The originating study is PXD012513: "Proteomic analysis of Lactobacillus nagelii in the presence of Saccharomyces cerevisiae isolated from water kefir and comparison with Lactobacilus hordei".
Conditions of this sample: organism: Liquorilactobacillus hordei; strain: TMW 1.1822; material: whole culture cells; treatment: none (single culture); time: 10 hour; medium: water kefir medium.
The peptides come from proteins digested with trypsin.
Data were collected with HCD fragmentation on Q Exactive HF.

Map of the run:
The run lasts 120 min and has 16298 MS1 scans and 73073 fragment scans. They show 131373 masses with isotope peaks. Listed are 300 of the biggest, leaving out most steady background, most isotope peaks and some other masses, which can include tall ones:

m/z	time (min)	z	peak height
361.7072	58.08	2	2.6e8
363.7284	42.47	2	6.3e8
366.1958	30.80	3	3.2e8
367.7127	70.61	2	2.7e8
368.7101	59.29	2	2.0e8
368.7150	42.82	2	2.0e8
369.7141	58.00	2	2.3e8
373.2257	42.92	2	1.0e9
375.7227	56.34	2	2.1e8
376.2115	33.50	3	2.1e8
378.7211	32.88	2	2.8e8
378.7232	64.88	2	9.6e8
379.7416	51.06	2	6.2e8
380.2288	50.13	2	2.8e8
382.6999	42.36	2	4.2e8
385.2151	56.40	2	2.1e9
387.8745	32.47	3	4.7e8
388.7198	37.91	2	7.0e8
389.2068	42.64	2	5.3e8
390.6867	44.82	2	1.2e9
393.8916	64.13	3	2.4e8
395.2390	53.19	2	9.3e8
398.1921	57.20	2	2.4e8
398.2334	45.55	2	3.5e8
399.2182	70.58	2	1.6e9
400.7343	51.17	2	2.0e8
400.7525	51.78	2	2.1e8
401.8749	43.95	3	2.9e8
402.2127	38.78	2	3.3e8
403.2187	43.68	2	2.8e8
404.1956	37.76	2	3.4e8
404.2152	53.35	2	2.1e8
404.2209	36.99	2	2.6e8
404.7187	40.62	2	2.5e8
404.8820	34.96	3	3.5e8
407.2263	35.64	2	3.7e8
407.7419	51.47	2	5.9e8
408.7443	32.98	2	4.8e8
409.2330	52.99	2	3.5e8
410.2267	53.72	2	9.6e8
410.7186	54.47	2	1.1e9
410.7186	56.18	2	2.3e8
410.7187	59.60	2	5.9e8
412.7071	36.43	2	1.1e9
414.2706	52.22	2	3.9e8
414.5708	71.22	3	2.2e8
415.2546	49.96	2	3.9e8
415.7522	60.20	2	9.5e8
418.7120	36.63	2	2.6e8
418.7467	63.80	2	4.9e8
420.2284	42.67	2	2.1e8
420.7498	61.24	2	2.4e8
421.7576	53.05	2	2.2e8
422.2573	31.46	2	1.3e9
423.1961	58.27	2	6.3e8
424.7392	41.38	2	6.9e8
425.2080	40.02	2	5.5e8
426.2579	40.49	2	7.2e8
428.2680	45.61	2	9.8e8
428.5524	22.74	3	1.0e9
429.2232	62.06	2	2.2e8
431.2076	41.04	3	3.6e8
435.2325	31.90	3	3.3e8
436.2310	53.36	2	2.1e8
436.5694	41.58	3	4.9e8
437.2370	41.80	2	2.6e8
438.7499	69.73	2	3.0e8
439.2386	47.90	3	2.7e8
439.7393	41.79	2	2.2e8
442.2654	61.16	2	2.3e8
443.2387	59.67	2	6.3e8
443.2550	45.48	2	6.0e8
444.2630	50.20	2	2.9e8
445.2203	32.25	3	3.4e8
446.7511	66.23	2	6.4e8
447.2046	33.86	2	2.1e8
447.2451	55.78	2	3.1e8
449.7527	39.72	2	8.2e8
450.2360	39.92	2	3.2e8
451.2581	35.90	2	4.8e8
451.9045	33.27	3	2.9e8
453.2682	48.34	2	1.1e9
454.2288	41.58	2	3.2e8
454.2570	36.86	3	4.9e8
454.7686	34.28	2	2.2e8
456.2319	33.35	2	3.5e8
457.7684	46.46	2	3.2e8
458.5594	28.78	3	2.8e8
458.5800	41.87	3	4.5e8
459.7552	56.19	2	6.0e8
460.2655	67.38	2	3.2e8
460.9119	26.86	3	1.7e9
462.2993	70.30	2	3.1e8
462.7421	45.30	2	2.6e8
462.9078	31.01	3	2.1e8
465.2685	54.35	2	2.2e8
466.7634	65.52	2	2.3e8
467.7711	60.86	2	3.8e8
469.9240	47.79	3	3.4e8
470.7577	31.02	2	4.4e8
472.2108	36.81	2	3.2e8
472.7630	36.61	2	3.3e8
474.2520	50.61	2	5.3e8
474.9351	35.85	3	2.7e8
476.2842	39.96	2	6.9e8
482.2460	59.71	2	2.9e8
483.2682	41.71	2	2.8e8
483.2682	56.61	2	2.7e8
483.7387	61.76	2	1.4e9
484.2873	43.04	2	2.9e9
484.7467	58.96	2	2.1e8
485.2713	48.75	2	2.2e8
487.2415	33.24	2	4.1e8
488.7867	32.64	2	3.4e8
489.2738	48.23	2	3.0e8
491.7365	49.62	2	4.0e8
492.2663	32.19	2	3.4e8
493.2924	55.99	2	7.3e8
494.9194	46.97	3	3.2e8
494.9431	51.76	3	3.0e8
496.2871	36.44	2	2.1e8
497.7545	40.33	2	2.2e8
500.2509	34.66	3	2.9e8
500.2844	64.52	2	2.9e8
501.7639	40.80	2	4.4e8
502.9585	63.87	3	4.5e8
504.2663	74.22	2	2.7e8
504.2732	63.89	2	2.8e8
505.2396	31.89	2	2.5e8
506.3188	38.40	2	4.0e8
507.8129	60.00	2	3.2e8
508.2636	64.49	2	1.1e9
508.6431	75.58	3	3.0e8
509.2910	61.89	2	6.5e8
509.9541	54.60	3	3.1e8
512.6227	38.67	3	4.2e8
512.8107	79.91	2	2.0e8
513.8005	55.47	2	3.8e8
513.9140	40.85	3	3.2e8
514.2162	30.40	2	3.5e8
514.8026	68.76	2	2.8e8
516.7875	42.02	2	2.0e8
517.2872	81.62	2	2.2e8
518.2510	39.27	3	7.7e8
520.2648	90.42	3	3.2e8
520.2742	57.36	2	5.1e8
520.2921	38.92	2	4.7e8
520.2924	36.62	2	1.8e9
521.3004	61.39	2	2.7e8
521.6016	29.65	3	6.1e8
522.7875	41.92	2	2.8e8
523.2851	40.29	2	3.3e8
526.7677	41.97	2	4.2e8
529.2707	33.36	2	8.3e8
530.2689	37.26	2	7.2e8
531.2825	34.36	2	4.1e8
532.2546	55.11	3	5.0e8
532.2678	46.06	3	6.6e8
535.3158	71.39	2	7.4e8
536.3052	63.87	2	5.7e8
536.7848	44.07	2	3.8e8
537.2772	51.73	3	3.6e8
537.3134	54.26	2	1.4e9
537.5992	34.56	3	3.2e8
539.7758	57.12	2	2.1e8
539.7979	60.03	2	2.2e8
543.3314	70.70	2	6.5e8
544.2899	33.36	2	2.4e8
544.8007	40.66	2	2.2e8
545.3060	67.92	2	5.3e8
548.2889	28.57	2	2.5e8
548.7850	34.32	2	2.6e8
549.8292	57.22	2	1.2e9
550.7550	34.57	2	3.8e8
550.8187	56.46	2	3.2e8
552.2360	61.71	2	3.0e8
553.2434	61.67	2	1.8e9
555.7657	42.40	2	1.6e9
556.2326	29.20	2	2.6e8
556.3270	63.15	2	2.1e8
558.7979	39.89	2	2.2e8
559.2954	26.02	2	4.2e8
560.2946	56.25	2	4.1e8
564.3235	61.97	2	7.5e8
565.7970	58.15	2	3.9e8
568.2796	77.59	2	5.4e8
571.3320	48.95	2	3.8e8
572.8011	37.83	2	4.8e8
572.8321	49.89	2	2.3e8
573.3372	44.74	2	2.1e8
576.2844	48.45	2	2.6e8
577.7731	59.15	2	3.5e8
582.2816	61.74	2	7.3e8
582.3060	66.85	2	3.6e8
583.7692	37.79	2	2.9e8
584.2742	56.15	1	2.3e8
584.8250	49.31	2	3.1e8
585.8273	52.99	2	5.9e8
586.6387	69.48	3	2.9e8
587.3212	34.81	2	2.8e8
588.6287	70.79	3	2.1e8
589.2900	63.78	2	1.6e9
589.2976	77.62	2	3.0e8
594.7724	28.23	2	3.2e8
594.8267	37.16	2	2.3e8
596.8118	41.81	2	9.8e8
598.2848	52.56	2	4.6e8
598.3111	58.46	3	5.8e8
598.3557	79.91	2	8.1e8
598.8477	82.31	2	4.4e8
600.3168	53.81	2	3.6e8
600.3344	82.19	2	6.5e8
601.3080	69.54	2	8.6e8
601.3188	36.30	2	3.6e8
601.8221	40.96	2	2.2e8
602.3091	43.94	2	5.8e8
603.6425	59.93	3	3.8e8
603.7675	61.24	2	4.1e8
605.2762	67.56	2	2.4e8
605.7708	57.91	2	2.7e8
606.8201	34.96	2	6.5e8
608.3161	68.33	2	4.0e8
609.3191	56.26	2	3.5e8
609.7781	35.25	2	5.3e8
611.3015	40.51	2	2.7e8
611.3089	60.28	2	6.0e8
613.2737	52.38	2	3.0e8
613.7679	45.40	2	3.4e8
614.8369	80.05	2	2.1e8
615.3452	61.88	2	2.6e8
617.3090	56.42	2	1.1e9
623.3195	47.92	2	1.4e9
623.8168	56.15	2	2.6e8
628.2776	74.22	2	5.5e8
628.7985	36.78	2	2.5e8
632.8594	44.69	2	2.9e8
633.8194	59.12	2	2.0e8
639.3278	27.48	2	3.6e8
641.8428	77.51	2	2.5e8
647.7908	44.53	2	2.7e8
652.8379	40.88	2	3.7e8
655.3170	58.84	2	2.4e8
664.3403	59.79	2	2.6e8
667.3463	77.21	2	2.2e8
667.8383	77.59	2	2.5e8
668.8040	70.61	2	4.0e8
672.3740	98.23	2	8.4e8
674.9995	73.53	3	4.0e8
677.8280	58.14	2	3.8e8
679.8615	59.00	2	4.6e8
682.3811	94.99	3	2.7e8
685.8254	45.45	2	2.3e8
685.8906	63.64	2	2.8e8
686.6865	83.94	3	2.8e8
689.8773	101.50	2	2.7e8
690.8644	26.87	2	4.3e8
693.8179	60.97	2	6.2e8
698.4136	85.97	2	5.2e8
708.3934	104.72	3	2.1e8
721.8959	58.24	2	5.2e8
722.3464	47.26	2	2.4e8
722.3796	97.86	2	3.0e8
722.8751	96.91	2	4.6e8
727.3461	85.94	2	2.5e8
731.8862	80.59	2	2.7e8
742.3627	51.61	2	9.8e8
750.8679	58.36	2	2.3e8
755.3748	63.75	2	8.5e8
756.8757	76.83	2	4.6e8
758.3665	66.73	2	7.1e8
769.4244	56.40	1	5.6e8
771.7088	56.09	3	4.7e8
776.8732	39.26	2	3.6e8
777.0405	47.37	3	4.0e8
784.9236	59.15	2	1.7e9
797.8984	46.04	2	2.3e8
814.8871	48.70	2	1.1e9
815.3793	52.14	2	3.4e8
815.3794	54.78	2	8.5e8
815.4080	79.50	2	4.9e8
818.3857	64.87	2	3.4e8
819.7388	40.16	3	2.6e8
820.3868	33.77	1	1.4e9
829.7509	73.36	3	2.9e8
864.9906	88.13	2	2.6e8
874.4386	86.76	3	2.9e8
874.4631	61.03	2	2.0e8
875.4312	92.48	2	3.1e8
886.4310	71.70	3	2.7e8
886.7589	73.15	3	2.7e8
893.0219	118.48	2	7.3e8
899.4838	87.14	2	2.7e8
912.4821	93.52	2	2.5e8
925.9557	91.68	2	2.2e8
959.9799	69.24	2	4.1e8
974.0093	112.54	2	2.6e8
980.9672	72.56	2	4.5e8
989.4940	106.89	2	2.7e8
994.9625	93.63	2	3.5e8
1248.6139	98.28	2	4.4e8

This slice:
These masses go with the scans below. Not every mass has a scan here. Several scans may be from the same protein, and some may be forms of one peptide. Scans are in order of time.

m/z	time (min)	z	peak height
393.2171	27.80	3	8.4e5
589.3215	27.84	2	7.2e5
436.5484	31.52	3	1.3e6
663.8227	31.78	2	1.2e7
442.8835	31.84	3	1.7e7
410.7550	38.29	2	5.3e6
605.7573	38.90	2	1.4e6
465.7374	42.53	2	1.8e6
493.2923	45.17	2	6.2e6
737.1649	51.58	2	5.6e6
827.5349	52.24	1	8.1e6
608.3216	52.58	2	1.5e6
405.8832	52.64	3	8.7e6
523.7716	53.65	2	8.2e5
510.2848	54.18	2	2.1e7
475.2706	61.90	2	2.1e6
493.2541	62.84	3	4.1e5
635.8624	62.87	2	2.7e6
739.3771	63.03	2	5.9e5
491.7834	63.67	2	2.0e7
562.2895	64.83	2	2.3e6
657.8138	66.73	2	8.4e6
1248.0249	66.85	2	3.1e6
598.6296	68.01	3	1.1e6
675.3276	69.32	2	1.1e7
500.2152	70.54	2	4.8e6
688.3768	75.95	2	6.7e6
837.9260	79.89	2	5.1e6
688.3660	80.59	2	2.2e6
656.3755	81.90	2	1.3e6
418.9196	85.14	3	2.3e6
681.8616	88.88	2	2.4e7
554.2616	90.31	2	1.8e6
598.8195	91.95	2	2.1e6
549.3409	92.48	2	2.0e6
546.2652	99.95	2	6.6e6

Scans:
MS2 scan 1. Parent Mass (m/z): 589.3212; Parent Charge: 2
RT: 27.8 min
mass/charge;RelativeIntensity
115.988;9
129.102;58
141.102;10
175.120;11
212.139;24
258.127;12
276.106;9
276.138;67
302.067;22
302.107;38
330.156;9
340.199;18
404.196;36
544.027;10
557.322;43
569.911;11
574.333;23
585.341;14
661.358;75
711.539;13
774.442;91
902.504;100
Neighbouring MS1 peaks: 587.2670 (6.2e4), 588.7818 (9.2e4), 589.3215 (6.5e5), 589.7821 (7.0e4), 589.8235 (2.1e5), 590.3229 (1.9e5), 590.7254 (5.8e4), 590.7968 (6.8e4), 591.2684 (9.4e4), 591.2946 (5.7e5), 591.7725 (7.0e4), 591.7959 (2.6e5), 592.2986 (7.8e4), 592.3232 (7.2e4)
Fragment matches: {"902.504": "y_8", "774.442": "y_7", "661.358": "y_6", "276.138": "b_2", "557.322": "parent-CH4SO(2+)", "404.196": "b_3", "212.139": "b_2-CH4SO", "574.333": "y_5", "340.199": "b_3-CH4SO", "258.127": "b_2-H2O", "175.120": "y_1"}
Assignment: M(ox)KQLSSAQIR
Assignment confidence: 99%
Source protein: Alanine--tRNA ligase (alaS, A0A3Q8CX99, Liquorilactobacillus hordei)

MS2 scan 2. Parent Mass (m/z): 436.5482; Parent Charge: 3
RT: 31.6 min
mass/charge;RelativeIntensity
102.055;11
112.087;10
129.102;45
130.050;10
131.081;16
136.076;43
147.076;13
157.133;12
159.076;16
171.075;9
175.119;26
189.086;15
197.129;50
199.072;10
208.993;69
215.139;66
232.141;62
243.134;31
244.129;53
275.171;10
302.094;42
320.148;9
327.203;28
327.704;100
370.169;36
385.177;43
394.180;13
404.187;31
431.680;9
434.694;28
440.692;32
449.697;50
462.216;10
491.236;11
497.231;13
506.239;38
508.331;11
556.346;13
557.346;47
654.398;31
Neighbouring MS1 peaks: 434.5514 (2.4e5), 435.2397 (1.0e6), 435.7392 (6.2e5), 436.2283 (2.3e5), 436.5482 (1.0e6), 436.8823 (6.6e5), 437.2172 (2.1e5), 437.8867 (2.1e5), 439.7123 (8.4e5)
Fragment matches: no ion series assigned
Assignment: unassigned

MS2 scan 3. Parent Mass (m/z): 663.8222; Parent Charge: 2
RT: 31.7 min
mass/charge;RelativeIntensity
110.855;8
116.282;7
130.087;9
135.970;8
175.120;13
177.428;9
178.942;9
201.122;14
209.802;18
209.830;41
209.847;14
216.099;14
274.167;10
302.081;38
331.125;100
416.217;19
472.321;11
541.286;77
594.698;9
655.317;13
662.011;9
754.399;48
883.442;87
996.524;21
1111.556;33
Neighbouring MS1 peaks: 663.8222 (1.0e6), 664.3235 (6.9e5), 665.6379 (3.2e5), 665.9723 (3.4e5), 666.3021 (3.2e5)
Fragment matches: {"331.125": "b_3", "883.442": "y_8", "541.286": "y_5", "754.399": "y_7", "1111.556": "y_10", "996.524": "y_9", "216.099": "b_2", "655.317": "parent-NH3(2+)", "175.120": "y_1"}
Assignment: TNDIENVGHTAR
Assignment confidence: 99%
Source protein: Alanine--tRNA ligase (alaS, A0A3Q8CX99, Liquorilactobacillus hordei)

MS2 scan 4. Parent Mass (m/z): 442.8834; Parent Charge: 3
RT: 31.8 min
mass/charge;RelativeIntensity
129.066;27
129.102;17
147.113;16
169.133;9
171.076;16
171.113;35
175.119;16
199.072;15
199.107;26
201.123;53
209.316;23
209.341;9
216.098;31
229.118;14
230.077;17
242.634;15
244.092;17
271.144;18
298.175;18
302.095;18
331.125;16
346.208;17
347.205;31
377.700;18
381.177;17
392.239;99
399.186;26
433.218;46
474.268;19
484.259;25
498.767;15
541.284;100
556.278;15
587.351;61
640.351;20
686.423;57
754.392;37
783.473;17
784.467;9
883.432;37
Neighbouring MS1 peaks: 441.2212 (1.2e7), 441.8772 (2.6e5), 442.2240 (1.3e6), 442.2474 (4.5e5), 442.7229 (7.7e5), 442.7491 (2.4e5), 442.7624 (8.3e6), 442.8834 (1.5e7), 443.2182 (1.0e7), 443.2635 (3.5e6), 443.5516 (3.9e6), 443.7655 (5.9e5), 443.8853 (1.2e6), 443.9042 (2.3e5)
The same neutral mass as scan 3, at another charge and at about the same time. Shared peaks include that scan's b_2, b_3, y_1, y_5, y_7 and y_8.
Fragment matches: {"541.284": "y_5", "201.123": "int(DI-CO)", "433.218": "y_8-H2O(2+)", "754.392": "y_7", "883.432": "y_8", "347.205": "y_3", "216.098": "b_2", "484.259": "y_4", "640.351": "y_6", "271.144": "y_5(2+)", "377.700": "y_7(2+)", "230.077": "int(ND)", "244.092": "int(EN)", "331.125": "b_3", "175.119": "y_1", "498.767": "y_9(2+)", "199.072": "b_2-NH3", "556.278": "y_10(2+)", "242.634": "y_4(2+)", "229.118": "int(DI)"}
Assignment: TNDIENVGHTAR
Assignment confidence: 99%
Source protein: Alanine--tRNA ligase (alaS, A0A3Q8CX99, Liquorilactobacillus hordei)

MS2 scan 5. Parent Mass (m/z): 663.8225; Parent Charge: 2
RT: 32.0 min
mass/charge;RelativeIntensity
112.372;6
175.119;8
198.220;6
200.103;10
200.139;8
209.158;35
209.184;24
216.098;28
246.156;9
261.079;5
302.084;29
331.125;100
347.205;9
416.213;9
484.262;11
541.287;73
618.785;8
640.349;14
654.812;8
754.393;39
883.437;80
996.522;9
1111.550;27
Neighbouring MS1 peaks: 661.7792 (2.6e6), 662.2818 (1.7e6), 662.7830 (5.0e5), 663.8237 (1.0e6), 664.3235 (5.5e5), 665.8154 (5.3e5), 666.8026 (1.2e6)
Same precursor as scan 3 and at about the same time. Shared peaks include that scan's b_2, b_3, y_1, y_5, y_7, y_8, y_9 and y_10.
Fragment matches: {"331.125": "b_3", "883.437": "y_8", "541.287": "y_5", "754.393": "y_7", "216.098": "b_2", "1111.550": "y_10", "640.349": "y_6", "484.262": "y_4", "347.205": "y_3", "246.156": "y_2", "996.522": "y_9", "175.119": "y_1", "654.812": "parent-H2O(2+)"}
Assignment: TNDIENVGHTAR
Assignment confidence: 99%
Source protein: Alanine--tRNA ligase (alaS, A0A3Q8CX99, Liquorilactobacillus hordei)

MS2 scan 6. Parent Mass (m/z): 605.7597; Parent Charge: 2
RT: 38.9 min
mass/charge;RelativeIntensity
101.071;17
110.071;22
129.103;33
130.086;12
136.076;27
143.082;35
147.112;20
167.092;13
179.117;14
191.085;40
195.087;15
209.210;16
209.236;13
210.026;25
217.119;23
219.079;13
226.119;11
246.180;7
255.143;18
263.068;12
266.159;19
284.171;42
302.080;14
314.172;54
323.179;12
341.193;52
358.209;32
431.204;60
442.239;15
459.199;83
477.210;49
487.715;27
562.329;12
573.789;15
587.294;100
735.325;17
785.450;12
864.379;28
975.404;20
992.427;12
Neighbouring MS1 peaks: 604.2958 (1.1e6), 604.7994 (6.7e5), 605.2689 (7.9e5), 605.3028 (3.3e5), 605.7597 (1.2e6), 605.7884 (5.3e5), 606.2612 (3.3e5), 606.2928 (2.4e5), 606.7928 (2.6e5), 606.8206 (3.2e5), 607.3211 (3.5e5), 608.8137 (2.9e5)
Fragment matches: {"191.085": "a_2", "129.103": "y_1-H2O", "864.379": "y_7", "487.715": "y_8-H2O(2+)", "147.112": "y_1", "975.404": "y_8-NH3", "735.325": "y_6", "101.071": "imm. Q", "219.079": "b_2", "992.427": "y_8", "130.086": "y_1-NH3", "246.180": "y_2"}
Assignment: SMQEMDNEVK
Assignment confidence: 99%
Source protein: Chromosome partition protein Smc (smc, A0A3Q8CDM5, Liquorilactobacillus hordei)

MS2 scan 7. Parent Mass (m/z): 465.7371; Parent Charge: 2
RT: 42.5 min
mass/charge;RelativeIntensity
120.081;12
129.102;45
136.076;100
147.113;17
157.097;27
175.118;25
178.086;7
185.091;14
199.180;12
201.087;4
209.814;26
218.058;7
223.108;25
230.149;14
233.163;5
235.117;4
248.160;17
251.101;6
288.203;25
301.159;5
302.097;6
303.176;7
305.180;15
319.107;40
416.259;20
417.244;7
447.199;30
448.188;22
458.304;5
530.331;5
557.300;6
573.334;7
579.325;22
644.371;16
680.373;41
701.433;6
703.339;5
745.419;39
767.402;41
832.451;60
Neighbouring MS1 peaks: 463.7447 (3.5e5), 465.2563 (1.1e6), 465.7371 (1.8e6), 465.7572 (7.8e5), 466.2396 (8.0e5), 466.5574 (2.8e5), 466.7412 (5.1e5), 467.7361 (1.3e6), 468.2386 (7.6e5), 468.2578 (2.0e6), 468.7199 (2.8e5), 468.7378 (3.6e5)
Fragment matches: {"136.076": "imm. Y", "680.373": "y_5", "767.402": "y_6", "223.108": "a_2", "175.118": "y_1", "579.325": "y_4", "416.259": "y_3", "303.176": "y_2", "251.101": "b_2"}
Assignment: YSTYLQR
Assignment confidence: 99%
Source protein: Chromosome partition protein Smc (smc, A0A3Q8CDM5, Liquorilactobacillus hordei)

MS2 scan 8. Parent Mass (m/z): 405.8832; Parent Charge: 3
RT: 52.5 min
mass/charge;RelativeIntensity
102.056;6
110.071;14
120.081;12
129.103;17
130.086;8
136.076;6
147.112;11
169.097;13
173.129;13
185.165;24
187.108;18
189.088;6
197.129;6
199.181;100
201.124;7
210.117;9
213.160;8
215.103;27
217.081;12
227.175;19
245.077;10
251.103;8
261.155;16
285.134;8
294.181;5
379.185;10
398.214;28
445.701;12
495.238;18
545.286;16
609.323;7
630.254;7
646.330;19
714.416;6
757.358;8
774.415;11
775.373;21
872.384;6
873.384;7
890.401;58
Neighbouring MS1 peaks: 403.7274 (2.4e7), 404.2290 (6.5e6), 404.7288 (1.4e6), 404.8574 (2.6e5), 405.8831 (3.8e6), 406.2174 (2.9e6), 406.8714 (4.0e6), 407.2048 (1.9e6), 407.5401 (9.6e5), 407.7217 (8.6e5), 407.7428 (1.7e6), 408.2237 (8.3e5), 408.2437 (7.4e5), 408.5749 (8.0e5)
Fragment matches: {"199.181": "a_2", "890.401": "y_7", "398.214": "y_3", "215.103": "int(VD)", "185.165": "int(IV-CO)", "775.373": "y_6", "227.175": "b_2", "646.330": "y_5", "187.108": "int(VD-CO)", "495.238": "y_8(2+)", "129.103": "y_1-H2O", "261.155": "y_2", "545.286": "y_4", "110.071": "imm. H", "217.081": "int(DE-CO)", "445.701": "y_7(2+)", "120.081": "imm. F", "147.112": "y_1", "245.077": "int(DE)", "379.185": "y_6-H2O(2+)", "130.086": "y_1-NH3", "757.358": "y_6-H2O", "285.134": "int(FH)", "213.160": "int(IV)", "102.056": "imm. E", "872.384": "y_7-H2O"}
Assignment: LIVDETFHNK
Assignment confidence: 99%
Source protein: Alanine--tRNA ligase (alaS, A0A3Q8CX99, Liquorilactobacillus hordei)

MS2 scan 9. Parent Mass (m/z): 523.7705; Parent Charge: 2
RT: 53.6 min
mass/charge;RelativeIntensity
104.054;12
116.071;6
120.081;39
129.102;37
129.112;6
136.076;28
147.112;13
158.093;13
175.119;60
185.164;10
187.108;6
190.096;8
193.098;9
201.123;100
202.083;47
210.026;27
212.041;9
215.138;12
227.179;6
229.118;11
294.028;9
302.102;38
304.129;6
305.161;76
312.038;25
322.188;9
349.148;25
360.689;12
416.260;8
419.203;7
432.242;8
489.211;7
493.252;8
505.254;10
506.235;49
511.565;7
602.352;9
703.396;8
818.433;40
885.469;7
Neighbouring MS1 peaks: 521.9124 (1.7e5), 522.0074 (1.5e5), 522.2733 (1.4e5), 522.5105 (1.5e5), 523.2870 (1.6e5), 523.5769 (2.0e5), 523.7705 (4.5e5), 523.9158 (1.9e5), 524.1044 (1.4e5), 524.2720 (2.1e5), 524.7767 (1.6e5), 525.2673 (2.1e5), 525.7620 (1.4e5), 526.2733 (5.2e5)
Fragment matches: {"201.123": "a_2", "818.433": "y_8", "129.102": "y_1-H2O", "147.112": "y_1", "229.118": "b_2", "602.352": "y_6", "703.396": "y_7", "432.242": "y_4"}
Assignment: DIDTAVDVAK
Assignment confidence: 85%
Source protein: Chromosome partition protein Smc (smc, A0A3Q8CDM5, Liquorilactobacillus hordei)

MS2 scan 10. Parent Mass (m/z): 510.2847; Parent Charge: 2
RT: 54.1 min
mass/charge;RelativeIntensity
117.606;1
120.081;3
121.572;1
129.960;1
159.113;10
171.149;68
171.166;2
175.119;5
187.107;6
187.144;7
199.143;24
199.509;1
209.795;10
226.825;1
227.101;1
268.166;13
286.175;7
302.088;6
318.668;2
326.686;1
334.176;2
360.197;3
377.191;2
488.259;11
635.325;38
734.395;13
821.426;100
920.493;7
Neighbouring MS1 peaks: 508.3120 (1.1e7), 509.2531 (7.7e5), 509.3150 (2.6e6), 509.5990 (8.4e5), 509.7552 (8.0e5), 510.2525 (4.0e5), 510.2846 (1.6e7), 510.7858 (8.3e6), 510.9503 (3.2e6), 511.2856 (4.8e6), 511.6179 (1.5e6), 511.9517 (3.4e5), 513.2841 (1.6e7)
Fragment matches: {"821.426": "y_7", "171.149": "a_2", "635.325": "y_5", "199.143": "b_2", "734.395": "y_6", "268.166": "b_3-H2O", "488.259": "y_4", "159.113": "int(VS-CO)", "286.175": "b_3", "920.493": "y_8", "187.107": "int(VS)", "175.119": "y_1", "120.081": "imm. F", "360.197": "y_3", "334.176": "int(SVF)"}
Assignment: VVSVFQNAR
Assignment confidence: 99%
Source protein: Alanine--tRNA ligase (alaS, A0A3Q8CX99, Liquorilactobacillus hordei)

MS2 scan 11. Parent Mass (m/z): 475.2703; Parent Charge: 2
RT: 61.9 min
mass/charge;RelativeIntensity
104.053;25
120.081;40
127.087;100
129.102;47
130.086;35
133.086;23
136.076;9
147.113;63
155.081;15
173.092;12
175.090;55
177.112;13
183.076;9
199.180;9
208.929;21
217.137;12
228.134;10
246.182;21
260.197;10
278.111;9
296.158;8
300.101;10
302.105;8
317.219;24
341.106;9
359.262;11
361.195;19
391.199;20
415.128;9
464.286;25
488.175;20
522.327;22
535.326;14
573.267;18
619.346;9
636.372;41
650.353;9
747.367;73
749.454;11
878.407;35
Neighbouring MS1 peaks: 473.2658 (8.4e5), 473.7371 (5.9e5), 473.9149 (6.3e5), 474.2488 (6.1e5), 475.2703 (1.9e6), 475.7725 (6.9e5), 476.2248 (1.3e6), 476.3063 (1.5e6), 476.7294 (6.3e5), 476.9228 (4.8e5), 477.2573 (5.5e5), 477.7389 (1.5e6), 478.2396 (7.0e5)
Fragment matches: {"147.113": "y_1", "129.102": "y_1-H2O", "636.372": "y_5", "130.086": "y_1-NH3", "522.327": "y_4", "246.182": "y_2", "391.199": "int(INY)", "573.267": "b_5-H2O", "173.092": "a_2", "749.454": "y_6", "359.262": "y_3", "619.346": "y_5-NH3", "183.076": "b_2-H2O", "136.076": "imm. Y", "296.158": "b_3-H2O"}
Assignment: EAINYLVK
Assignment confidence: 99%
Source protein: Chromosome partition protein Smc (smc, A0A3Q8CDM5, Liquorilactobacillus hordei)

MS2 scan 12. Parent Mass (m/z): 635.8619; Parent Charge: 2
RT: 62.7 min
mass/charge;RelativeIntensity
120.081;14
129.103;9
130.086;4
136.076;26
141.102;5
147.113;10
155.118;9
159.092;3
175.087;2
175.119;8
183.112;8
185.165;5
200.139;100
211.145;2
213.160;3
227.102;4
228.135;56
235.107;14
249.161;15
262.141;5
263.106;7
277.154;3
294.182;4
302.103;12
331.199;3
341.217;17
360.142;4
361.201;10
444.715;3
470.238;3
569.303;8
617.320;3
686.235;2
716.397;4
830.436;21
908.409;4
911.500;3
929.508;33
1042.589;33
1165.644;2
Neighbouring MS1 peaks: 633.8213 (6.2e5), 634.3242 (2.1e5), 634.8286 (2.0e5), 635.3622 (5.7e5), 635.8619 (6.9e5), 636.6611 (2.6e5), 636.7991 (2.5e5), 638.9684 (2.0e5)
Fragment matches: {"200.139": "a_2", "228.135": "b_2", "1042.589": "y_9", "929.508": "y_8", "830.436": "y_7", "341.217": "b_3", "147.113": "y_1", "129.103": "y_1-H2O", "262.141": "y_2", "185.165": "int(IV-CO)", "716.397": "y_6", "130.086": "y_1-NH3", "213.160": "int(IV)", "911.500": "y_8-H2O", "470.238": "int(NNQL)"}
Assignment: NIIVNNQLVDK at M+1
Assignment confidence: 99%
Source protein: Alanine--tRNA ligase (alaS, A0A3Q8CX99, Liquorilactobacillus hordei)

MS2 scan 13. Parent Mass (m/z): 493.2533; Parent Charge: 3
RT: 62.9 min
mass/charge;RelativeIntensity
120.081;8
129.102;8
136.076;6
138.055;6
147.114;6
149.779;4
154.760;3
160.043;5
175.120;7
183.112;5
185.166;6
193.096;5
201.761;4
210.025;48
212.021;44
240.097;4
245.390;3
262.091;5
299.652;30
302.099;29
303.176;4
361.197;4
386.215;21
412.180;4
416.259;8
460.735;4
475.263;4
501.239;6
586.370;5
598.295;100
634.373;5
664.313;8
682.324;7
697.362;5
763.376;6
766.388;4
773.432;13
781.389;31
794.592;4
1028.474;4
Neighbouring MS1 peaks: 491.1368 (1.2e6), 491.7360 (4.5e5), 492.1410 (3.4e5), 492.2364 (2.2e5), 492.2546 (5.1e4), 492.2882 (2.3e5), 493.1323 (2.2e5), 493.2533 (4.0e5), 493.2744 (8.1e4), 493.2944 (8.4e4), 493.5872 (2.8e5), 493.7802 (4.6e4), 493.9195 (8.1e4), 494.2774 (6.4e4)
Fragment matches: {"598.295": "y_5", "781.389": "b_7", "299.652": "y_5(2+)", "386.215": "y_3", "120.081": "imm. F", "664.313": "b_6-H2O", "682.324": "b_6", "175.120": "y_1", "501.239": "y_4", "763.376": "b_7-H2O", "697.362": "y_6"}
Assignment: KFFDGSVVPDNPR
Assignment confidence: 99%
Source protein: Alanine--tRNA ligase (alaS, A0A3Q8CX99, Liquorilactobacillus hordei)

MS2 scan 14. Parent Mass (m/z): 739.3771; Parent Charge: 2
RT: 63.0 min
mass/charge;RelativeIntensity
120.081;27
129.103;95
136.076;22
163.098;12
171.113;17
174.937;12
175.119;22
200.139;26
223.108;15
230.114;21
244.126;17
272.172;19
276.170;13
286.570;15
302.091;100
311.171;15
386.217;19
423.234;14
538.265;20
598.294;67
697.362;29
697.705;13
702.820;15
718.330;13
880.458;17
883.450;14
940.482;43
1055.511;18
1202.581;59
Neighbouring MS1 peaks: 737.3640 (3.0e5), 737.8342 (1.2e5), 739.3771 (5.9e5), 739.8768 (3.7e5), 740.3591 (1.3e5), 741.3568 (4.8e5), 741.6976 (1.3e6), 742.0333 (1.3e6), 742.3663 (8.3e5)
Same neutral mass as scan 13, in a different charge state and at about the same time. The peaks in common include scan 13's y_1, y_3, y_5 and y_6.
Fragment matches: {"598.294": "y_5", "1202.581": "y_11", "940.482": "y_9", "697.362": "y_6", "120.081": "imm. F", "175.119": "y_1", "538.265": "b_4", "386.217": "y_3", "272.172": "y_2", "1055.511": "y_10", "880.458": "b_8", "423.234": "b_3", "276.170": "b_2"}
Assignment: KFFDGSVVPDNPR
Assignment confidence: 99%
Source protein: Alanine--tRNA ligase (alaS, A0A3Q8CX99, Liquorilactobacillus hordei)

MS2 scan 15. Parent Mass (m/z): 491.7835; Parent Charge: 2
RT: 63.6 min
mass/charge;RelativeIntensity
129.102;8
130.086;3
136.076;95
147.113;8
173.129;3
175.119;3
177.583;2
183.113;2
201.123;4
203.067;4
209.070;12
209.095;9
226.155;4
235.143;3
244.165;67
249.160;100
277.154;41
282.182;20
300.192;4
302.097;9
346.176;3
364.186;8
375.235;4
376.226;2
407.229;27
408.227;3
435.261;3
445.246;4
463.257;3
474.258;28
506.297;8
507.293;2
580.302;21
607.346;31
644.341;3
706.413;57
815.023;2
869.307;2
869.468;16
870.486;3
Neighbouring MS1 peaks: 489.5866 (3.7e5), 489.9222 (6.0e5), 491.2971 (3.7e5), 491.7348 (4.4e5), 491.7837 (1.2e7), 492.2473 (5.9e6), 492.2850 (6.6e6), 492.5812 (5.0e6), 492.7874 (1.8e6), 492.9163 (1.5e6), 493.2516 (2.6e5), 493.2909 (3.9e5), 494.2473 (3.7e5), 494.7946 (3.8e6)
Fragment matches: {"249.160": "a_2", "136.076": "imm. Y", "244.165": "y_2", "706.413": "y_6", "277.154": "b_2", "607.346": "y_5", "407.229": "y_3", "282.182": "int(VTV-H2O)", "869.468": "y_7", "364.186": "int(YVT)", "506.297": "y_4", "129.102": "y_1-H2O", "147.113": "y_1", "226.155": "y_2-H2O", "300.192": "int(VTV)", "201.123": "int(VT)", "130.086": "y_1-NH3", "463.257": "int(YVTV)", "173.129": "int(VT-CO)", "346.176": "int(YVT-H2O)", "376.226": "b_3", "183.113": "int(VT-H2O)"}
Assignment: LYVTVYPK
Assignment confidence: 99%
Source protein: Alanine--tRNA ligase (alaS, A0A3Q8CX99, Liquorilactobacillus hordei)

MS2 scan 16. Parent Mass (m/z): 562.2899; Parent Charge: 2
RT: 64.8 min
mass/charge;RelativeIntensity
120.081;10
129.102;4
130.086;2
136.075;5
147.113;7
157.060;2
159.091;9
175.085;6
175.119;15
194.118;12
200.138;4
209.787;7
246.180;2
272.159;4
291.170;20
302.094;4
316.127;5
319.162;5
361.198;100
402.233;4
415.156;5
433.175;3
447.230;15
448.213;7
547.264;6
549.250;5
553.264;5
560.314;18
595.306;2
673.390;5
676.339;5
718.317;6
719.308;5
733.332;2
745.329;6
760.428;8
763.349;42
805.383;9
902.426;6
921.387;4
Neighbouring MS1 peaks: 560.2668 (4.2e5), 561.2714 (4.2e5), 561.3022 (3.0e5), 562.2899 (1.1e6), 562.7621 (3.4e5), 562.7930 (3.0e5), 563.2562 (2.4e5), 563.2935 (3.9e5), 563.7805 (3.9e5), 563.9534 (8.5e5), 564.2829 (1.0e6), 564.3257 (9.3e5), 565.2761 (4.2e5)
Fragment matches: {"560.314": "y_5", "447.230": "y_4", "175.119": "y_1", "120.081": "imm. F", "760.428": "y_7", "673.390": "y_6", "433.175": "b_4-H2O"}
Assignment: ESFSIISQGR
Assignment confidence: 99%
Source protein: Chromosome partition protein Smc (smc, A0A3Q8CDM5, Liquorilactobacillus hordei)

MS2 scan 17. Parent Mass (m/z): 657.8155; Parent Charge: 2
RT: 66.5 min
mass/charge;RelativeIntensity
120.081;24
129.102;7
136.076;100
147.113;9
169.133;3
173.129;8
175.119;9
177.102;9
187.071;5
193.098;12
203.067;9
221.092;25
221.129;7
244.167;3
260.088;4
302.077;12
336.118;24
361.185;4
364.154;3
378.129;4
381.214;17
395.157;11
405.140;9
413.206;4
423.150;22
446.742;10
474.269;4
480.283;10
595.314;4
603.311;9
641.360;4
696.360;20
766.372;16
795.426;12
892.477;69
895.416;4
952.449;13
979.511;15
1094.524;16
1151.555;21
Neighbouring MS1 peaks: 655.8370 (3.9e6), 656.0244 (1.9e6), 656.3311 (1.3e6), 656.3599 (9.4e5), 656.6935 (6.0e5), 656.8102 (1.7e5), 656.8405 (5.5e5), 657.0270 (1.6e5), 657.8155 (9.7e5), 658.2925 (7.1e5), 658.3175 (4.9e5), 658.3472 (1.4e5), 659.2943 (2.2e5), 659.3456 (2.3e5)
Fragment matches: {"136.076": "imm. Y", "892.477": "y_8", "221.092": "b_2", "120.081": "imm. F", "336.118": "b_3", "423.150": "b_4", "1151.555": "y_11", "696.360": "y_6", "381.214": "y_3", "1094.524": "y_10", "979.511": "y_9", "193.098": "a_2", "795.426": "y_7", "395.157": "a_4", "446.742": "y_8(2+)", "480.283": "y_4", "147.113": "y_1", "405.140": "b_4-H2O", "203.067": "int(DS)", "129.102": "y_1-H2O", "595.314": "y_5", "413.206": "int(PVTD)", "260.088": "int(GDS)"}
Assignment: YGDSPVTDVSFK
Assignment confidence: 99%
Source protein: Alanine--tRNA ligase (alaS, A0A3Q8CX99, Liquorilactobacillus hordei)

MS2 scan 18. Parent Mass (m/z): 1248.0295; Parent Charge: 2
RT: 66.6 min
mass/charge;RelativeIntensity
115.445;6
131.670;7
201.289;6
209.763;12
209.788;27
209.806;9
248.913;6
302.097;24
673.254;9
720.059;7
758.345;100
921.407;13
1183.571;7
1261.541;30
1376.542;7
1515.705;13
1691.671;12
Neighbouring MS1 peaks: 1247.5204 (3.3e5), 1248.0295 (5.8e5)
Fragment matches: {"758.345": "y_7", "1261.541": "y_11", "921.407": "y_8", "1691.671": "y_15", "673.254": "b_6-NH3"}
Assignment: GQEFNNLAEDDPENYPGGENER at M+1
Assignment confidence: 60%
Source protein: Alanine--tRNA ligase (alaS, A0A3Q8CX99, Liquorilactobacillus hordei), if the peptide is right

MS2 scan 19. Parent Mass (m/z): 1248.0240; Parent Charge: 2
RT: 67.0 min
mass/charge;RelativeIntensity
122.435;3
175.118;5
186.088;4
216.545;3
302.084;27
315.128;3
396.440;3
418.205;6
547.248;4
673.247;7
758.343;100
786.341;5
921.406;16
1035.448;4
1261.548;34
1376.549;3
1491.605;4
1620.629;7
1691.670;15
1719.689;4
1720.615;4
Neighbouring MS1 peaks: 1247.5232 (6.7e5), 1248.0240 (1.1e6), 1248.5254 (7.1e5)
Fragment matches: {"758.343": "y_7", "1261.548": "y_11", "921.406": "y_8", "1691.670": "y_15", "673.247": "b_6-NH3", "1620.629": "y_14", "418.205": "y_3", "786.341": "b_7-NH3", "175.118": "y_1", "186.088": "b_2", "1719.689": "b_15-NH3", "1491.605": "y_13", "547.248": "y_4", "1035.448": "y_9", "1376.549": "y_12", "315.128": "b_3"}
Assignment: GQEFNNLAEDDPENYPGGENER at M+1
Assignment confidence: 98%
Source protein: Alanine--tRNA ligase (alaS, A0A3Q8CX99, Liquorilactobacillus hordei)

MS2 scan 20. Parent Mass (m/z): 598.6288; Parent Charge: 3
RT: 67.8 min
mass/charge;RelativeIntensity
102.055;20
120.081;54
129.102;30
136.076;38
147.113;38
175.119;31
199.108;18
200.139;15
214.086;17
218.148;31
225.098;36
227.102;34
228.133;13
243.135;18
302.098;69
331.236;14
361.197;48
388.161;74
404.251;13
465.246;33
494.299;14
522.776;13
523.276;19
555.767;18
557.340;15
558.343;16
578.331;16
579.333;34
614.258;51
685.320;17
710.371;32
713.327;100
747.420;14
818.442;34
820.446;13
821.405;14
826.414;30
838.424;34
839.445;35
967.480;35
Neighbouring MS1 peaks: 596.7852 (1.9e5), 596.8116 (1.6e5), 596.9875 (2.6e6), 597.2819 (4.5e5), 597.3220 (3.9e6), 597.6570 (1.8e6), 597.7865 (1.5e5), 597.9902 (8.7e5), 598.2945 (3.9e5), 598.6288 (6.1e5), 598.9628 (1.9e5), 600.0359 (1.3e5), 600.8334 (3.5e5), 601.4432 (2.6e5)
Fragment matches: {"713.327": "b_6", "388.161": "b_3", "614.258": "b_5", "147.113": "y_1", "136.076": "imm. Y", "225.098": "b_2", "967.480": "y_8", "838.424": "y_7", "227.102": "int(PE)", "710.371": "y_6", "218.148": "y_2", "826.414": "b_7", "129.102": "y_1-H2O", "102.055": "imm. E", "243.135": "int(LE)", "199.108": "int(PE-CO)", "200.139": "y_2-H2O", "331.236": "y_3", "494.299": "y_4", "821.405": "y_7-NH3"}
Assignment: SHYPEVLEQSEYIAK at M+1
Assignment confidence: 99%
Source protein: Alanine--tRNA ligase (alaS, A0A3Q8CX99, Liquorilactobacillus hordei)

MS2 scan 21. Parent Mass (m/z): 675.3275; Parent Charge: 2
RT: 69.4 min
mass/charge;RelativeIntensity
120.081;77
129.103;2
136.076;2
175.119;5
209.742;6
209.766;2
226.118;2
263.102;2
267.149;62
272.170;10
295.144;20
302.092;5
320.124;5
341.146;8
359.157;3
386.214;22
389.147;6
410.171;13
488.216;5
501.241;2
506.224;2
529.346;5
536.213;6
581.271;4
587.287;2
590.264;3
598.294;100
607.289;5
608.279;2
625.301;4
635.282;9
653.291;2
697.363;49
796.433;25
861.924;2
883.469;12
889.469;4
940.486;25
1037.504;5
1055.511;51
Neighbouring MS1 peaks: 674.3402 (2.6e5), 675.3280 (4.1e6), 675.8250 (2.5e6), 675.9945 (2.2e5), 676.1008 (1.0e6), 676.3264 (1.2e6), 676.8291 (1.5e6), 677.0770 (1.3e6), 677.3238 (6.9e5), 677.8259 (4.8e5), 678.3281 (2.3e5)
Relative to scan 13, the neutral mass is about 128.10 Da lighter. Shared peaks include that scan's y_1, y_3, y_4, y_5 and y_6. Shifted by that mass: that scan's b_7 to 653.291 (b_6 here).
Fragment matches: {"598.294": "y_5", "120.081": "imm. F", "267.149": "a_2", "1055.511": "y_10", "697.363": "y_6", "796.433": "y_7", "940.486": "y_9", "386.214": "y_3", "295.144": "b_2", "410.171": "b_3", "883.469": "y_8", "272.170": "y_2", "635.282": "b_6-H2O", "536.213": "b_5-H2O", "320.124": "int(FDG)", "1037.504": "y_10-H2O", "175.119": "y_1", "581.271": "y_5-NH3", "625.301": "a_6", "359.157": "int(DGSV)", "653.291": "b_6", "263.102": "int(FD)", "501.241": "y_4"}
Assignment: FFDGSVVPDNPR
Assignment confidence: 99%
Source protein: Alanine--tRNA ligase (alaS, A0A3Q8CX99, Liquorilactobacillus hordei)

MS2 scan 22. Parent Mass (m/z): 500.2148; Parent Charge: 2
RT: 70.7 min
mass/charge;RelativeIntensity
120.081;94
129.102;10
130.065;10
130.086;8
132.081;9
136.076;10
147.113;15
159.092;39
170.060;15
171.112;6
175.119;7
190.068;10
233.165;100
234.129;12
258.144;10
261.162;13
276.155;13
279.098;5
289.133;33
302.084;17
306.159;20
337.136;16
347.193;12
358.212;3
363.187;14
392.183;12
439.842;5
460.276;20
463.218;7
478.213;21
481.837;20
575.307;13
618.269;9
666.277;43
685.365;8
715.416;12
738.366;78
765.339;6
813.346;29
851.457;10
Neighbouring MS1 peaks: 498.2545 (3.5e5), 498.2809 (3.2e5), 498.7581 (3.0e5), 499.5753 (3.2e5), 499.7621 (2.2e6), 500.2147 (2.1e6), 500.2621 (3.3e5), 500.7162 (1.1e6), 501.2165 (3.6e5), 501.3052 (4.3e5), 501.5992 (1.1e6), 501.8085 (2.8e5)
Fragment matches: {"120.081": "imm. F", "666.277": "y_6", "159.092": "imm. W", "813.346": "y_7", "478.213": "y_4", "306.159": "a_2", "147.113": "y_1", "363.187": "y_3", "276.155": "y_2", "258.144": "y_2-H2O", "129.102": "y_1-H2O", "130.086": "y_1-NH3"}
Assignment: WFGMDSEK
Assignment confidence: 99%
Source protein: Alanine--tRNA ligase (alaS, A0A3Q8CX99, Liquorilactobacillus hordei)
Apparently also in the isolation window: FIYDLAEK (2+, m/z 499.76): b_2 261.162, y_3 347.193, y_4 460.276, y_5 575.307, y_6 738.366, y_7 851.457

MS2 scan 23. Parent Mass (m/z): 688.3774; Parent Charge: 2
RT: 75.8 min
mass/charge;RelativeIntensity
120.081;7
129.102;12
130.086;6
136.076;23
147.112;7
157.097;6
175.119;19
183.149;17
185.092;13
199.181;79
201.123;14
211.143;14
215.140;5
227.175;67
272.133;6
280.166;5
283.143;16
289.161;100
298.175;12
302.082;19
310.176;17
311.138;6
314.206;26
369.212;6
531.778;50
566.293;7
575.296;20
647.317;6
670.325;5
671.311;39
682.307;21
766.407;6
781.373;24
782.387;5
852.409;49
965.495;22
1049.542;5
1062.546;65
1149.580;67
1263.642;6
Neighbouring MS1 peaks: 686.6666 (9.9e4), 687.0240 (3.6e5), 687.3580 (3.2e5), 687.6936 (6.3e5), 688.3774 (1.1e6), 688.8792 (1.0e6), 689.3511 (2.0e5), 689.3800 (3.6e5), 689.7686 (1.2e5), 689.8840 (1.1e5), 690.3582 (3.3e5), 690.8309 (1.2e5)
Fragment matches: {"199.181": "a_2", "1149.580": "y_10", "227.175": "b_2", "1062.546": "y_9", "531.778": "y_9(2+)", "852.409": "y_7", "314.206": "b_3", "781.373": "y_6", "136.076": "imm. Y", "965.495": "y_8", "682.307": "y_5", "575.296": "y_10(2+)", "183.149": "int(PL-CO)", "310.176": "y_2", "201.123": "int(LS)", "211.143": "int(PL)", "185.092": "int(SP)", "129.102": "y_1-H2O", "298.175": "int(LSP)", "566.293": "y_10-H2O(2+)", "147.112": "y_1", "157.097": "int(SP-CO)", "369.212": "int(SPLA)", "130.086": "y_1-NH3", "280.166": "int(LSP-H2O)"}
Assignment: ILSPLAVNEEYK
Assignment confidence: 99%
Source protein: Alanine--tRNA ligase (alaS, A0A3Q8CX99, Liquorilactobacillus hordei)

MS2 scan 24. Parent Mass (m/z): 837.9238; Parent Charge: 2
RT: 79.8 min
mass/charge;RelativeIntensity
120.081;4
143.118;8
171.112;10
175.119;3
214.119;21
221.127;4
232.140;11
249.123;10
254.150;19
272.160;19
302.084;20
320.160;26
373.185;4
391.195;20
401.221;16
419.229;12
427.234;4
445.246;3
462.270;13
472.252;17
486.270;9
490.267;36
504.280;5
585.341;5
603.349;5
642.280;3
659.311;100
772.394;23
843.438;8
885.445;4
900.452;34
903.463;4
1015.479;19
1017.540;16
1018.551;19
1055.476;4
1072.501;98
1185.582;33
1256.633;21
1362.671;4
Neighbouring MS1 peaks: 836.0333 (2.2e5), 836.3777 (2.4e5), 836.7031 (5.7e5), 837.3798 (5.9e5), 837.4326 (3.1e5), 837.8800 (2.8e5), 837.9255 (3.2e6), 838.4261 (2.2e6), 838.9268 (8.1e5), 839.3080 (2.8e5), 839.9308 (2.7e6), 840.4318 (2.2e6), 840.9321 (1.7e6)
Fragment matches: {"659.311": "y_6", "1072.501": "y_11", "490.267": "b_5", "900.452": "y_9", "1185.582": "y_12", "320.160": "int(TFA)", "772.394": "y_7", "1256.633": "y_13", "1015.479": "y_10", "254.150": "b_3-H2O", "272.160": "b_3", "472.252": "b_5-H2O", "401.221": "b_4-H2O", "462.270": "a_5", "419.229": "b_4", "232.140": "y_2", "171.112": "b_2", "249.123": "int(TF)", "843.438": "y_8", "143.118": "a_2", "603.349": "b_6", "585.341": "b_6-H2O", "903.463": "b_10", "1055.476": "y_11-NH3", "885.445": "b_10-H2O", "221.127": "int(TF-CO)", "120.081": "imm. F", "642.280": "y_6-NH3", "175.119": "y_1"}
Assignment: AVTFAIGDGALPSNEGR
Assignment confidence: 99%
Source protein: Alanine--tRNA ligase (alaS, A0A3Q8CX99, Liquorilactobacillus hordei)

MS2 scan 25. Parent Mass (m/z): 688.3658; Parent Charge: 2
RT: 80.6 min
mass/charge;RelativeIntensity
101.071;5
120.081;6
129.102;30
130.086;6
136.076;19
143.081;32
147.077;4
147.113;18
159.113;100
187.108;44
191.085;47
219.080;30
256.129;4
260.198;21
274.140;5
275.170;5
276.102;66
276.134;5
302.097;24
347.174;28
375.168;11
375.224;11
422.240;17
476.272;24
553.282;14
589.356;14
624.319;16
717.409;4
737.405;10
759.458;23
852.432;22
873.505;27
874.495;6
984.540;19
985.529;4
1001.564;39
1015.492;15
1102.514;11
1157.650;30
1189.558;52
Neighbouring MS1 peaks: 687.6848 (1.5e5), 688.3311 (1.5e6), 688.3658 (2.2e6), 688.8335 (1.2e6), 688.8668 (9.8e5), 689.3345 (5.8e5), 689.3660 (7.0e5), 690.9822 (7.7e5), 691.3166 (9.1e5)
Fragment matches: {"276.102": "b_3", "191.085": "a_2", "1001.564": "y_9", "219.080": "b_2", "129.102": "y_1-H2O", "1157.650": "y_11", "347.174": "a_4", "873.505": "y_8", "476.272": "y_4", "759.458": "y_7", "260.198": "y_2", "984.540": "y_9-NH3", "147.113": "y_1", "589.356": "y_5", "375.224": "y_3", "375.168": "b_4", "130.086": "y_1-NH3", "101.071": "imm. Q"}
Assignment: SMGVQNGLLTDIK
Assignment confidence: 99%
Source protein: Alanine--tRNA ligase (alaS, A0A3Q8CX99, Liquorilactobacillus hordei)
Apparently also in the isolation window: SVSSYDLAMFQK (2+, m/z 688.33): b_2 187.108, b_3 274.140, y_2 275.170, y_3 422.240, y_4 553.282, y_5 624.319, y_6 737.405, y_7 852.432, y_8 1015.492, y_10 1189.558

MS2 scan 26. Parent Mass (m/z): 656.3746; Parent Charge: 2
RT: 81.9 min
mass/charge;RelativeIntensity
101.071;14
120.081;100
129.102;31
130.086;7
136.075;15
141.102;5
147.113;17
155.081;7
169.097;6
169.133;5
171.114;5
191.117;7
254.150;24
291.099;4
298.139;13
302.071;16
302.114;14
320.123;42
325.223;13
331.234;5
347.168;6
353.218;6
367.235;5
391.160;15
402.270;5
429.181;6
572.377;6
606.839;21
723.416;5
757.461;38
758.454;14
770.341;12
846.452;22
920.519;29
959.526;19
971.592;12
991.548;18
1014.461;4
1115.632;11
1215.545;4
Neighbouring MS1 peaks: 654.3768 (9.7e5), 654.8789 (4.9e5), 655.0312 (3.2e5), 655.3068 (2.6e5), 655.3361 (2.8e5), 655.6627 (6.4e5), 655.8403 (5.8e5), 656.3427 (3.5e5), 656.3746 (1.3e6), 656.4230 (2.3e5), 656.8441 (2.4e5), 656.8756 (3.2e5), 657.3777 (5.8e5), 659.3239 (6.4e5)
Fragment matches: {"129.102": "y_1-H2O", "254.150": "b_3", "846.452": "y_8", "606.839": "y_12(2+)", "959.526": "y_9", "147.113": "y_1", "101.071": "imm. Q", "325.223": "a_4", "1115.632": "y_11", "130.086": "y_1-NH3", "353.218": "b_4", "367.235": "int(PGVL)", "169.133": "a_2"}
Assignment: VPGVLGMGNQLVK
Assignment confidence: 95%
Source protein: Chromosome partition protein Smc (smc, A0A3Q8CDM5, Liquorilactobacillus hordei)

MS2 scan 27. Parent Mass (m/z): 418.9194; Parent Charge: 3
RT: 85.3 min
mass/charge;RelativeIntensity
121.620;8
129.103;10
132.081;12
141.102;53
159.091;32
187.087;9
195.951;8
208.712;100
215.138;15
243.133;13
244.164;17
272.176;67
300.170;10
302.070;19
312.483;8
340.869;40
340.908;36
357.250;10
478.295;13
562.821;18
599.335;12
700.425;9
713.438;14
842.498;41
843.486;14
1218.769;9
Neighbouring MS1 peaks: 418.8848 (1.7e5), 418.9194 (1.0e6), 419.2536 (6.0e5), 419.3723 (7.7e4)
Fragment matches: {"272.176": "a_2", "842.498": "y_7", "159.091": "imm. W", "562.821": "y_9-NH3(2+)", "244.164": "y_2", "478.295": "y_8(2+)", "129.103": "y_1-H2O", "357.250": "y_3", "300.170": "b_2"}
Assignment: IWLEEVKLPK
Assignment confidence: 80%
Source protein: Alanine--tRNA ligase (alaS, A0A3Q8CX99, Liquorilactobacillus hordei), if the peptide is right

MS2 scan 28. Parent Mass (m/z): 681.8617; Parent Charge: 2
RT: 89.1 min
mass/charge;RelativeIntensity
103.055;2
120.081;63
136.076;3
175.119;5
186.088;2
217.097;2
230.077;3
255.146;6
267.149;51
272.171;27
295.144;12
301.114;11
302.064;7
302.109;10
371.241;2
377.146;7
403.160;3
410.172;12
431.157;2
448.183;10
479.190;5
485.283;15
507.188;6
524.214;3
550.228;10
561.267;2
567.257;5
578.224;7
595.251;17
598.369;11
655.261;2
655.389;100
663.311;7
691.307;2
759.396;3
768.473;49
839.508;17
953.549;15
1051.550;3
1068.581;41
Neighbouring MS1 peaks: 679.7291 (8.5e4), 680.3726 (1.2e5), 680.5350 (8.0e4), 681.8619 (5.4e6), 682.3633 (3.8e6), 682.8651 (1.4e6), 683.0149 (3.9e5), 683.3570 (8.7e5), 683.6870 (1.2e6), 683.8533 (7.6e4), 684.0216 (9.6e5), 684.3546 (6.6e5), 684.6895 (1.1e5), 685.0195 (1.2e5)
Fragment matches: {"120.081": "imm. F", "267.149": "a_2", "1068.581": "y_10", "272.171": "y_2", "953.549": "y_9", "410.172": "b_3", "295.144": "b_2", "255.146": "y_2-NH3", "175.119": "y_1", "1051.550": "y_10-NH3"}
Assignment: FFDGSVVPKNPR
Assignment confidence: 50%
Source protein: a variant or close relative of Alanine--tRNA ligase (alaS, A0A3Q8CX99, Liquorilactobacillus hordei), if the peptide is right

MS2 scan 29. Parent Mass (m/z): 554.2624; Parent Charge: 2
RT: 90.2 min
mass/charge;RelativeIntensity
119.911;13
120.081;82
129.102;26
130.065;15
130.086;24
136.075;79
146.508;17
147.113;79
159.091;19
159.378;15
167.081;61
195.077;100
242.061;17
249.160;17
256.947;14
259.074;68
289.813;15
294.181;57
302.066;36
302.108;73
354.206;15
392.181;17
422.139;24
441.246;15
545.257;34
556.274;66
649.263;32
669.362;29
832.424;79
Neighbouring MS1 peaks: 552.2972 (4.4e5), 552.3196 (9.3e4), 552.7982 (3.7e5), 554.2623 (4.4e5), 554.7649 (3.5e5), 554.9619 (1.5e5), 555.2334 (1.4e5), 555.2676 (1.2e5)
Fragment matches: {"120.081": "imm. F", "136.075": "imm. Y", "832.424": "y_6", "147.113": "y_1", "259.074": "b_2-NH3", "556.274": "y_4", "294.181": "y_2", "545.257": "parent-H2O(2+)", "649.263": "b_5-H2O", "669.362": "y_5", "129.102": "y_1-H2O", "130.086": "y_1-NH3", "422.139": "b_3-NH3", "392.181": "int(YLD)", "441.246": "y_3"}
Assignment: QM(ox)YLDFFK
Assignment confidence: 99%
Source protein: Alanine--tRNA ligase (alaS, A0A3Q8CX99, Liquorilactobacillus hordei)

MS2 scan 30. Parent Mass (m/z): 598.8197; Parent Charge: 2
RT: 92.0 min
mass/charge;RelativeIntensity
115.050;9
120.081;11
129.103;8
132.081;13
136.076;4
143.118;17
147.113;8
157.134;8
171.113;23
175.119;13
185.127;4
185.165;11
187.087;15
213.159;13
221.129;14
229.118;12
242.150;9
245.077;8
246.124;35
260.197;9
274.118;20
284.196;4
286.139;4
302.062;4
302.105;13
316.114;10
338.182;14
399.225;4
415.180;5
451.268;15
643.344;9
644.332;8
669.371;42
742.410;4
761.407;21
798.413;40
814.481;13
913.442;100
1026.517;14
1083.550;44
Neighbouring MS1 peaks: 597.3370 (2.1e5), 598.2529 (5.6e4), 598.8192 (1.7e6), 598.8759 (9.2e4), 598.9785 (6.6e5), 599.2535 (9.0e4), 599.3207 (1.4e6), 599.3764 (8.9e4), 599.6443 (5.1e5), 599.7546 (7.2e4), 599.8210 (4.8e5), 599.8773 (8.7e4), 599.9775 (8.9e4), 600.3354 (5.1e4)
Fragment matches: {"913.442": "y_7", "1083.550": "y_9", "669.371": "y_5", "798.413": "y_6", "171.113": "b_2", "143.118": "a_2", "451.268": "y_3", "1026.517": "y_8", "338.182": "y_2", "175.119": "y_1", "229.118": "int(ID)", "120.081": "imm. F", "316.114": "int(DEA)", "245.077": "int(DE)", "415.180": "int(GIDE)", "286.139": "int(GID)", "284.196": "b_3", "399.225": "b_4", "136.076": "imm. Y"}
Assignment: LGIDEAFLYR
Assignment confidence: 99%
Source protein: Alanine--tRNA ligase (alaS, A0A3Q8CX99, Liquorilactobacillus hordei)

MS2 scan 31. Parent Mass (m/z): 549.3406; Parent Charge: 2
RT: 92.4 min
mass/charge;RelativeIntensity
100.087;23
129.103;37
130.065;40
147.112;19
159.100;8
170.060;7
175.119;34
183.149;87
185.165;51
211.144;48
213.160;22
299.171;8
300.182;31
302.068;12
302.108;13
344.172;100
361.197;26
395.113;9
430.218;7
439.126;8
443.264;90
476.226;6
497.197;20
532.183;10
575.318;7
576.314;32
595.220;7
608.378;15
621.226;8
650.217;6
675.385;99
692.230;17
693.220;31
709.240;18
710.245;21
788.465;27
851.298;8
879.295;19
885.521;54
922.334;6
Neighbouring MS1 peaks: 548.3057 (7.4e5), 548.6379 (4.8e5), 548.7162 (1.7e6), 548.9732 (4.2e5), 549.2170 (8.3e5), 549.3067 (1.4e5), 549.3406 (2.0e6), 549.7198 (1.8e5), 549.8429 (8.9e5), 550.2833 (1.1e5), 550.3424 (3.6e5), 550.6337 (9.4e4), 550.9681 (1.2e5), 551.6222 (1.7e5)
Fragment matches: {"675.385": "y_6", "443.264": "y_8(2+)", "885.521": "y_8", "185.165": "a_2", "129.103": "y_1-H2O", "576.314": "y_5", "788.465": "y_7", "213.160": "b_2", "147.112": "y_1", "608.378": "int(PIVGQI)", "299.171": "int(GQI)"}
Assignment: LVPIVGQIMK
Assignment confidence: 99%
Source protein: Alanine--tRNA ligase (alaS, A0A3Q8CX99, Liquorilactobacillus hordei)

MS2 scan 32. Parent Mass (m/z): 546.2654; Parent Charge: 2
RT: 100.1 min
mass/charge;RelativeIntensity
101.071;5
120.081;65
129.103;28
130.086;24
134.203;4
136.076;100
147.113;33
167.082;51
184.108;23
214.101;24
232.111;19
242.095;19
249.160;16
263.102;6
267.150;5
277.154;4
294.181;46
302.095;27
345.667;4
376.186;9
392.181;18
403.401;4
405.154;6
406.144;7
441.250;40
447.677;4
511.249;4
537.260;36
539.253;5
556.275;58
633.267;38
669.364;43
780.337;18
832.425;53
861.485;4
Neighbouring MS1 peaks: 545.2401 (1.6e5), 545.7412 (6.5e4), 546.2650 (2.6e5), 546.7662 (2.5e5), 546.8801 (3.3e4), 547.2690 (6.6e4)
Relative to scan 29, this peptide measures about 15.99 Da lighter. Recurring here: that scan's y_1, y_2, y_3, y_4, y_5 and y_6.
Fragment matches: {"136.076": "imm. Y", "120.081": "imm. F", "556.275": "y_4", "832.425": "y_6", "294.181": "y_2", "669.364": "y_5", "441.250": "y_3", "633.267": "b_5-H2O", "537.260": "parent-H2O(2+)", "147.113": "y_1", "129.103": "y_1-H2O", "130.086": "y_1-NH3", "242.095": "b_2-H2O", "232.111": "a_2", "780.337": "b_6-H2O", "392.181": "int(YLD)", "376.186": "int(LDF)", "406.144": "b_3-NH3", "263.102": "int(DF)", "101.071": "a_1", "539.253": "y_4-NH3", "277.154": "y_2-NH3"}
Assignment: QMYLDFFK
Assignment confidence: 99%
Source protein: Alanine--tRNA ligase (alaS, A0A3Q8CX99, Liquorilactobacillus hordei)

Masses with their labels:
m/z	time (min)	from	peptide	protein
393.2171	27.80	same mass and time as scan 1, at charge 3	M(ox)KQLSSAQIR	alaS
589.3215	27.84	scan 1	M(ox)KQLSSAQIR	alaS
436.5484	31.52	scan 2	unassigned	-
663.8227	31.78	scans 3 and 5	TNDIENVGHTAR	alaS
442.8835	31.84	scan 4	TNDIENVGHTAR	alaS
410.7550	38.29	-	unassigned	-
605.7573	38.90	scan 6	SMQEMDNEVK	smc
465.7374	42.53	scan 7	YSTYLQR	smc
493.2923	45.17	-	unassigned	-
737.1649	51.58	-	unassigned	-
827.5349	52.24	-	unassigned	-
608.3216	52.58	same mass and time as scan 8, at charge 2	LIVDETFHNK	alaS
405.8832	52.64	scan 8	LIVDETFHNK	alaS
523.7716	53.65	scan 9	DIDTAVDVAK	smc
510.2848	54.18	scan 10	VVSVFQNAR	alaS
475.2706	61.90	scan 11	EAINYLVK	smc
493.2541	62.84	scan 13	KFFDGSVVPDNPR	alaS
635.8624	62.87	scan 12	NIIVNNQLVDK at M+1	alaS
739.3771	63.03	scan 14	KFFDGSVVPDNPR	alaS
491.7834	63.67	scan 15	LYVTVYPK	alaS
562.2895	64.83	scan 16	ESFSIISQGR	smc
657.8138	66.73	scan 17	YGDSPVTDVSFK	alaS
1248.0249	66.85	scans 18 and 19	GQEFNNLAEDDPENYPGGENER at M+1	alaS
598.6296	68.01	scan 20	SHYPEVLEQSEYIAK at M+1	alaS
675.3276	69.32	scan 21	FFDGSVVPDNPR	alaS
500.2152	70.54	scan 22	WFGMDSEK	alaS
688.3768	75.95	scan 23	ILSPLAVNEEYK	alaS
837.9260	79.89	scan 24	AVTFAIGDGALPSNEGR	alaS
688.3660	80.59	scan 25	SMGVQNGLLTDIK	alaS
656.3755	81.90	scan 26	VPGVLGMGNQLVK	smc
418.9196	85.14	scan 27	IWLEEVKLPK (uncertain)	alaS, if the peptide is right
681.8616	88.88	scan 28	FFDGSVVPKNPR (uncertain)	a variant or close relative of alaS, if the peptide is right
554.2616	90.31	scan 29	QM(ox)YLDFFK	alaS
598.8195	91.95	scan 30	LGIDEAFLYR	alaS
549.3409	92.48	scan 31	LVPIVGQIMK	alaS
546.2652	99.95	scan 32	QMYLDFFK	alaS

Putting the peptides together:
- Scans 1, 3, 4, 5, 8, 10, 12, 13, 14, 15, 17, 19, 20, 21, 22, 23, 24, 25, 29, 30, 31 and 32: 18 peptides of Alanine--tRNA ligase (alaS, A0A3Q8CX99, Liquorilactobacillus hordei). These scans cover residues 1-18, 50-62, 72-83, 117-132, 177-198, 235-243, 267-278, 286-302, 320-354, 444-456, 475-485 and 542-563 of its 880 residues. Scans 18, 27 and 28 may belong here too.
- Scans 6, 7, 9, 11, 16 and 26: 6 peptides of Chromosome partition protein Smc (smc, A0A3Q8CDM5, Liquorilactobacillus hordei). These scans cover residues 136-145, 559-566, 596-608, 629-638, 1019-1028 and 1129-1135 of its 1188 residues.